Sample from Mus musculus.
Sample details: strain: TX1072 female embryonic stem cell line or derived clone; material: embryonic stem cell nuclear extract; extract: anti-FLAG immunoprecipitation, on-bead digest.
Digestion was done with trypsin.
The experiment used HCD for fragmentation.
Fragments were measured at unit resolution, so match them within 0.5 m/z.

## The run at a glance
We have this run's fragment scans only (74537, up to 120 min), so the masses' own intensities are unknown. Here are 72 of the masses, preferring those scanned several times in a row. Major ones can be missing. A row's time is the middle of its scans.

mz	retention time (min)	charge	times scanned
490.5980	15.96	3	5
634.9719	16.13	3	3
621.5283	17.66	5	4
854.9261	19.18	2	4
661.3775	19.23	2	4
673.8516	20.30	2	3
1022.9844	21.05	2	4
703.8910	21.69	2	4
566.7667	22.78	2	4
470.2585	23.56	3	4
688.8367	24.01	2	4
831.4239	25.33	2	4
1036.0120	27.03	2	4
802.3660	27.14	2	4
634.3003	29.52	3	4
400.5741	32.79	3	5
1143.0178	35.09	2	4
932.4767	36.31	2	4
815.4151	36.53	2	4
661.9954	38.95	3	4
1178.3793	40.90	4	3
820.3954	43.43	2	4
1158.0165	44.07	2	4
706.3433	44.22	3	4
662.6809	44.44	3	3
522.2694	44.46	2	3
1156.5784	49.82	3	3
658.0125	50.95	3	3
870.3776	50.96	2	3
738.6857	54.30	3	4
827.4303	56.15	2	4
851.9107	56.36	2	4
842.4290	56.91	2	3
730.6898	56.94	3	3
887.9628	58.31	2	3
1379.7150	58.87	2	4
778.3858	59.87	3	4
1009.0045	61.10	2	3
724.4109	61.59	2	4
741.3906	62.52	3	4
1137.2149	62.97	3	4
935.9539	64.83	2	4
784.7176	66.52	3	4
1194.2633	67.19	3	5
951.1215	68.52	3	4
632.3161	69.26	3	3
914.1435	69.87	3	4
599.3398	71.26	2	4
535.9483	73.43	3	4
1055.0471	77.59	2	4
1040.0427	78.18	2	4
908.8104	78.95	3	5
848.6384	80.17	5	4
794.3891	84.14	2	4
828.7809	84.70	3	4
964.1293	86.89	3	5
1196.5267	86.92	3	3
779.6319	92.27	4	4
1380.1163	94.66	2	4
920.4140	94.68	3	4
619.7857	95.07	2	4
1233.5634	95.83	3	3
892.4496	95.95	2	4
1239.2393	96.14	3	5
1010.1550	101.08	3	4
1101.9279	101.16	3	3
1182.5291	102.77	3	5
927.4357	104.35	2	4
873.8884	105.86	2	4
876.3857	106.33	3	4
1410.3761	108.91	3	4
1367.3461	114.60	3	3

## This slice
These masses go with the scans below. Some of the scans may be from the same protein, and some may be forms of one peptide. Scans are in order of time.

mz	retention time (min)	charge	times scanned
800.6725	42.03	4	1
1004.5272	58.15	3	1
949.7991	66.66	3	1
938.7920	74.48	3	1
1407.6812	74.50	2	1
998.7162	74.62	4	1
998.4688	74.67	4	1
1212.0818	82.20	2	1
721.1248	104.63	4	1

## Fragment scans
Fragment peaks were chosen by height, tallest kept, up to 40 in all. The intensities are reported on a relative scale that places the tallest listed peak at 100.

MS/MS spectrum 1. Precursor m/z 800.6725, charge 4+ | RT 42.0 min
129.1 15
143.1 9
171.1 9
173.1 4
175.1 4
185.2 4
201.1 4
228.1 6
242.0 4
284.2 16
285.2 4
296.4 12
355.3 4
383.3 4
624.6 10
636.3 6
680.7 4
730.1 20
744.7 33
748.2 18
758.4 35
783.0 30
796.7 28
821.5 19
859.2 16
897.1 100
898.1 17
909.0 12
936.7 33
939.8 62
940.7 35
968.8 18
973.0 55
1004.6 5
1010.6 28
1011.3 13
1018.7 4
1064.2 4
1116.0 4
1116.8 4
What each peak is:
m/z 897.1: y24³⁺
m/z 939.8: y25³⁺
m/z 973.0: y26³⁺
m/z 744.7: y20³⁺
m/z 1010.6: y27³⁺
m/z 821.5: y22³⁺
m/z 968.8: b9
m/z 859.2: y23³⁺
m/z 284.2: b3
m/z 296.4: y4²⁺
m/z 624.6: y16³⁺
m/z 143.1: a2
m/z 171.1: b2
m/z 383.3: b4
m/z 1116.0: y20²⁺
m/z 175.1: y1
m/z 355.3: a4
Best candidate: AVIVKNIDDGTSDRPYSHALVAGIDRYPR via the M+1 peak
How sure: probable, 90%
From: Large ribosomal subunit protein eL27 (Rpl27, P61358)

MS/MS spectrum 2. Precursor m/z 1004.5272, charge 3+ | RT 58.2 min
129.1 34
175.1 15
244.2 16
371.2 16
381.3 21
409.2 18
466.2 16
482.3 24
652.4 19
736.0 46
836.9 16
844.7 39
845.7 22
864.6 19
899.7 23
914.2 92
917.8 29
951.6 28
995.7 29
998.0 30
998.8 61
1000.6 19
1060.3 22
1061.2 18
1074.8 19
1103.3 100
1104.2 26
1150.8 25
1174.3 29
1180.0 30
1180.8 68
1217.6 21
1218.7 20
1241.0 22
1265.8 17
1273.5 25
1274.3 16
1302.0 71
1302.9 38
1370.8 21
What each peak is:
m/z 914.2: y26³⁺
m/z 1302.0: y25²⁺
m/z 1180.0: y22²⁺
m/z 917.8: y17²⁺ or b18²⁺
m/z 951.6: y9 or b10
m/z 1273.5: y24²⁺
m/z 482.3: y4
m/z 381.3: a4
m/z 652.4: b7
m/z 409.2: b4
m/z 466.2: b5
m/z 836.9: b16-H2O²⁺ or b16-NH3²⁺
m/z 244.2: a3
m/z 175.1: y1
Best candidate: ASLHGGEPTTIIRQDLGSPEGIALDHLGR via the M+1 peak
How sure: possible, 55%
Alternatives: ASLHGGEPTTIIRQ(+0.98)DLGSPEGIALDHLGR - unlikely, 30%
From: Nidogen-1 (Nid1, P10493)

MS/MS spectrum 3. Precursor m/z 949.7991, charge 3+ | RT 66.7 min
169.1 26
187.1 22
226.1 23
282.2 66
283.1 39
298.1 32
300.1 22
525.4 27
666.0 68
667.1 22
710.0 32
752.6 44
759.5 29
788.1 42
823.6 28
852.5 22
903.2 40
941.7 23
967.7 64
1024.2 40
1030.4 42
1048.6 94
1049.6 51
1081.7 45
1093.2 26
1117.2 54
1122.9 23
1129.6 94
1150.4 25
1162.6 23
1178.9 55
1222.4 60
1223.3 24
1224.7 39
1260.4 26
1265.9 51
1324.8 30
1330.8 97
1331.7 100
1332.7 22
What each peak is:
m/z 1330.8: y11
m/z 1048.6: y8
m/z 666.0: y11²⁺
m/z 1222.4: y22²⁺
m/z 1178.9: y21²⁺
m/z 1049.6: y8 13C
m/z 1265.9: y23²⁺
m/z 710.0: b14²⁺
m/z 759.5: b15²⁺
m/z 823.6: y6
m/z 169.1: b2-H2O
m/z 1150.4: y20²⁺
m/z 1162.6: y9
m/z 941.7: y16²⁺
m/z 300.1: b3-H2O
m/z 187.1: b2
Best candidate: GEMSSGDSNTRAPQVPANPQFFLIQR
How sure: probable, 90%
From: Predicted gene 4779 (Gm4779, A0A1B0GR91)

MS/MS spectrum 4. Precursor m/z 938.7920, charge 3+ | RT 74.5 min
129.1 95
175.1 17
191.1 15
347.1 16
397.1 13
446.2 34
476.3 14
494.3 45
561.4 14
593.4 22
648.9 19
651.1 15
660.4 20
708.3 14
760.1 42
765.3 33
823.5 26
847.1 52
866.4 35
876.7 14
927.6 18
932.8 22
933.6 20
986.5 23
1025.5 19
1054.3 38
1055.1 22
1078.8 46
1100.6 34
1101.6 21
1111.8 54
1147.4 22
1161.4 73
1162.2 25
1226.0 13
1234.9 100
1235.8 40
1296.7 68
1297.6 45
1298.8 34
What each peak is:
m/z 1234.9: y22²⁺
m/z 1161.4: y21²⁺
m/z 1296.7: y11
m/z 1111.8: y20²⁺
m/z 847.1: y15²⁺
m/z 1297.6: y11 13C
m/z 494.3: b4
m/z 760.1: b14²⁺
m/z 1054.3: y19²⁺
m/z 866.4: y23³⁺
m/z 446.2: y4
m/z 1100.6: y9
m/z 765.3: b7
m/z 823.5: y7
m/z 986.5: y8
m/z 593.4: b5
m/z 932.8: precursor-H2O³⁺
m/z 1101.6: y9 13C
m/z 660.4: y6
m/z 648.9: y11²⁺
m/z 1025.5: y18²⁺
m/z 175.1: y1
m/z 347.1: b3
m/z 191.1: a2
m/z 708.3: b6
m/z 476.3: b4-H2O
m/z 561.4: y5
Best candidate: SMKFVDGLMIHSGDPVNYYVDTAVR
How sure: confident, 99%
From: Small ribosomal subunit protein uS3 (Rps3, P62908)

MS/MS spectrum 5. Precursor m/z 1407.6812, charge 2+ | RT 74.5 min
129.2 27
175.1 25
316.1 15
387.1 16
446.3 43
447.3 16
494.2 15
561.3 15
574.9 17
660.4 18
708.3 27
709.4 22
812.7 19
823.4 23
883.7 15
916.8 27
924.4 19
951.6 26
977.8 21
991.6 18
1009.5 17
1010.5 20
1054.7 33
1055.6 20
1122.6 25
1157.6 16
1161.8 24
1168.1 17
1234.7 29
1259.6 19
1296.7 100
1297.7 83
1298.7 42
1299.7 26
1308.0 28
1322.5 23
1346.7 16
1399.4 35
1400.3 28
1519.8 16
Same neutral mass as scan 4, at another charge and at about the same time. The peaks in common include that scan's b6, y1, y4, y5, y6, y7, y11 and y22²⁺.
What each peak is:
m/z 1296.7: y11
m/z 1297.7: y11 13C
m/z 446.3: y4
m/z 1234.7: y22²⁺
m/z 708.3: b6
m/z 175.1: y1
m/z 1122.6: b10
m/z 823.4: y7
m/z 1259.6: b11
m/z 660.4: y6
m/z 991.6: b9-H2O
m/z 1009.5: b9
m/z 1346.7: b12
m/z 447.3: y4 13C
m/z 561.3: y5
m/z 494.2: b4
Best candidate: SMKFVDGLMIHSGDPVNYYVDTAVR
How sure: confident, 99%
From: Small ribosomal subunit protein uS3 (Rps3, P62908)

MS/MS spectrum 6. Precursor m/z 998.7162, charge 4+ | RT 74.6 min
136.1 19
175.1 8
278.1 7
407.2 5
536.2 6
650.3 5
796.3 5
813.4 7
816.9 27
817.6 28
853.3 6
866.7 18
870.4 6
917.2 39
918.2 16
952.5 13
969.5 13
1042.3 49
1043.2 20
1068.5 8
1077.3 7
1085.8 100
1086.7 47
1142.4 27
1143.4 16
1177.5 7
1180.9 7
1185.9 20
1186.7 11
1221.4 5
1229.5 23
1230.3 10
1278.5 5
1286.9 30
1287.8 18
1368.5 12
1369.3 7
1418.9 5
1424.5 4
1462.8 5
What each peak is:
m/z 1085.8: y18²⁺
m/z 1042.3: y17²⁺
m/z 1286.9: y22²⁺
m/z 817.6: y13²⁺
m/z 1142.4: y19²⁺
m/z 1229.5: y21²⁺
m/z 1185.9: y20²⁺
m/z 136.1: imm. Y
m/z 952.5: b8-NH3
m/z 969.5: b8
m/z 1368.5: y23²⁺
m/z 1068.5: b9
m/z 175.1: y1
m/z 278.1: b2
m/z 813.4: b6
m/z 870.4: b7
m/z 536.2: b4
m/z 853.3: b7-NH3
m/z 1462.8: y25²⁺
m/z 407.2: b3
m/z 650.3: b5
m/z 796.3: b6-NH3
Best candidate: YNEENYGVVSTYDSSLSSYTVPLERDN(+0.98)SEEFLKR
How sure: possible, 45%
Alternatives: YNEENYGVVSTYDSSLSSYTVPLERDNSEEFLKR via the M+1 peak - unlikely, 5%
From: Ataxin-2 (Atxn2, O70305), if the peptide is right

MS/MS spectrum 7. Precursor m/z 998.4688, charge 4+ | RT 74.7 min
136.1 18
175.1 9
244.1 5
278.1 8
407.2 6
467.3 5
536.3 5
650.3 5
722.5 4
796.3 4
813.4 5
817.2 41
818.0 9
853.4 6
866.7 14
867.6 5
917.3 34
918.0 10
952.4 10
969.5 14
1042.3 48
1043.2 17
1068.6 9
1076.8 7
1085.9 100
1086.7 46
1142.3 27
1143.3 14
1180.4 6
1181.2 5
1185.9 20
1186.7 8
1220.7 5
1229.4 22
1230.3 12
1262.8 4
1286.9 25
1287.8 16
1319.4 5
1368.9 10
What each peak is:
m/z 1085.9: y18²⁺
m/z 1042.3: y17²⁺
m/z 817.2: y13²⁺
m/z 917.3: y15²⁺
m/z 1142.3: y19²⁺
m/z 1286.9: y22²⁺
m/z 1229.4: y21²⁺
m/z 1185.9: y20²⁺
m/z 136.1: imm. Y
m/z 866.7: y14²⁺
m/z 969.5: b8
m/z 952.4: b8-NH3
m/z 1068.6: b9
m/z 175.1: y1
m/z 278.1: b2
m/z 1076.8: y18-H2O²⁺
m/z 407.2: b3
m/z 853.4: b7-NH3
m/z 1180.4: b21²⁺
m/z 813.4: b6
m/z 536.3: b4
m/z 650.3: b5
m/z 796.3: b6-NH3
Best candidate: YNEENYGVVSTYDSSLSSYTVPLERDNSEEFLKR
How sure: confident, 99%
From: Ataxin-2 (Atxn2, O70305)

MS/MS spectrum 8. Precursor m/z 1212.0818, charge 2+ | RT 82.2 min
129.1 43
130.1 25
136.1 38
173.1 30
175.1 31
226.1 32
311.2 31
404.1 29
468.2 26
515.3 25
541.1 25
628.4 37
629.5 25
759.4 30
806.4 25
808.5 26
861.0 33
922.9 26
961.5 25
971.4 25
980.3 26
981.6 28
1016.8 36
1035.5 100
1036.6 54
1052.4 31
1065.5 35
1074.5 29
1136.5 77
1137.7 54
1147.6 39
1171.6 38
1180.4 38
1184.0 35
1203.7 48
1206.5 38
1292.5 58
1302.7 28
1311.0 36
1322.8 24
What each peak is: no ion series assigned
Best candidate: no reliable match

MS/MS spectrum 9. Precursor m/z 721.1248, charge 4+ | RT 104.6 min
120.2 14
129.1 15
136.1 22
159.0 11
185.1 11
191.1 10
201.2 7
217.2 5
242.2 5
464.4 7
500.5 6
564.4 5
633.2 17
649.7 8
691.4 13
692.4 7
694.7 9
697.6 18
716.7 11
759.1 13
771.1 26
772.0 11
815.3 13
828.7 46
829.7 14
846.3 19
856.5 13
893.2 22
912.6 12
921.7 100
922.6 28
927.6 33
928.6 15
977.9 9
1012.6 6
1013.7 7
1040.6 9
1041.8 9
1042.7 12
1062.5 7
What each peak is:
m/z 921.7: y15²⁺
m/z 828.7: y13²⁺
m/z 927.6: b8
m/z 771.1: y12²⁺
m/z 136.1: imm. Y
m/z 893.2: y14²⁺
m/z 697.6: y11²⁺
m/z 928.6: b8 13C
m/z 120.2: imm. F
m/z 856.5: b7
m/z 912.6: y15-H2O²⁺
m/z 716.7: precursor-H2O⁴⁺
m/z 185.1: a2
m/z 977.9: y16²⁺
m/z 1040.6: b9
m/z 464.4: b8²⁺
m/z 1013.7: y17²⁺
m/z 1012.6: a9
m/z 500.5: y4-NH3
m/z 564.4: b5
Best candidate: LVLHTYEALGEDFESLVREYTQLR
How sure: probable, 90%
From: HAUS augmin-like complex subunit 4 (Haus4, Q8BFT2)

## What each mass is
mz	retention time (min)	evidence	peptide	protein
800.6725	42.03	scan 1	AVIVKNIDDGTSDRPYSHALVAGIDRYPR via the M+1 peak	Rpl27
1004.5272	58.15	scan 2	ASLHGGEPTTIIRQDLGSPEGIALDHLGR via the M+1 peak (uncertain)	Nid1
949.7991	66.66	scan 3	GEMSSGDSNTRAPQVPANPQFFLIQR	Predicted gene 4779 (A0A1B0GR91)
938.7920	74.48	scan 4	SMKFVDGLMIHSGDPVNYYVDTAVR	Rps3
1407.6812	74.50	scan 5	SMKFVDGLMIHSGDPVNYYVDTAVR	Rps3
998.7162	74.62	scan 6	YNEENYGVVSTYDSSLSSYTVPLERDN(+0.98)SEEFLKR (only a guess)	Atxn2, if the peptide is right
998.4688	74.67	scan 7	YNEENYGVVSTYDSSLSSYTVPLERDNSEEFLKR	Atxn2
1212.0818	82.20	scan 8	unknown	-
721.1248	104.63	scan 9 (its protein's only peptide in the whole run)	LVLHTYEALGEDFESLVREYTQLR	Haus4 (rests on one peptide)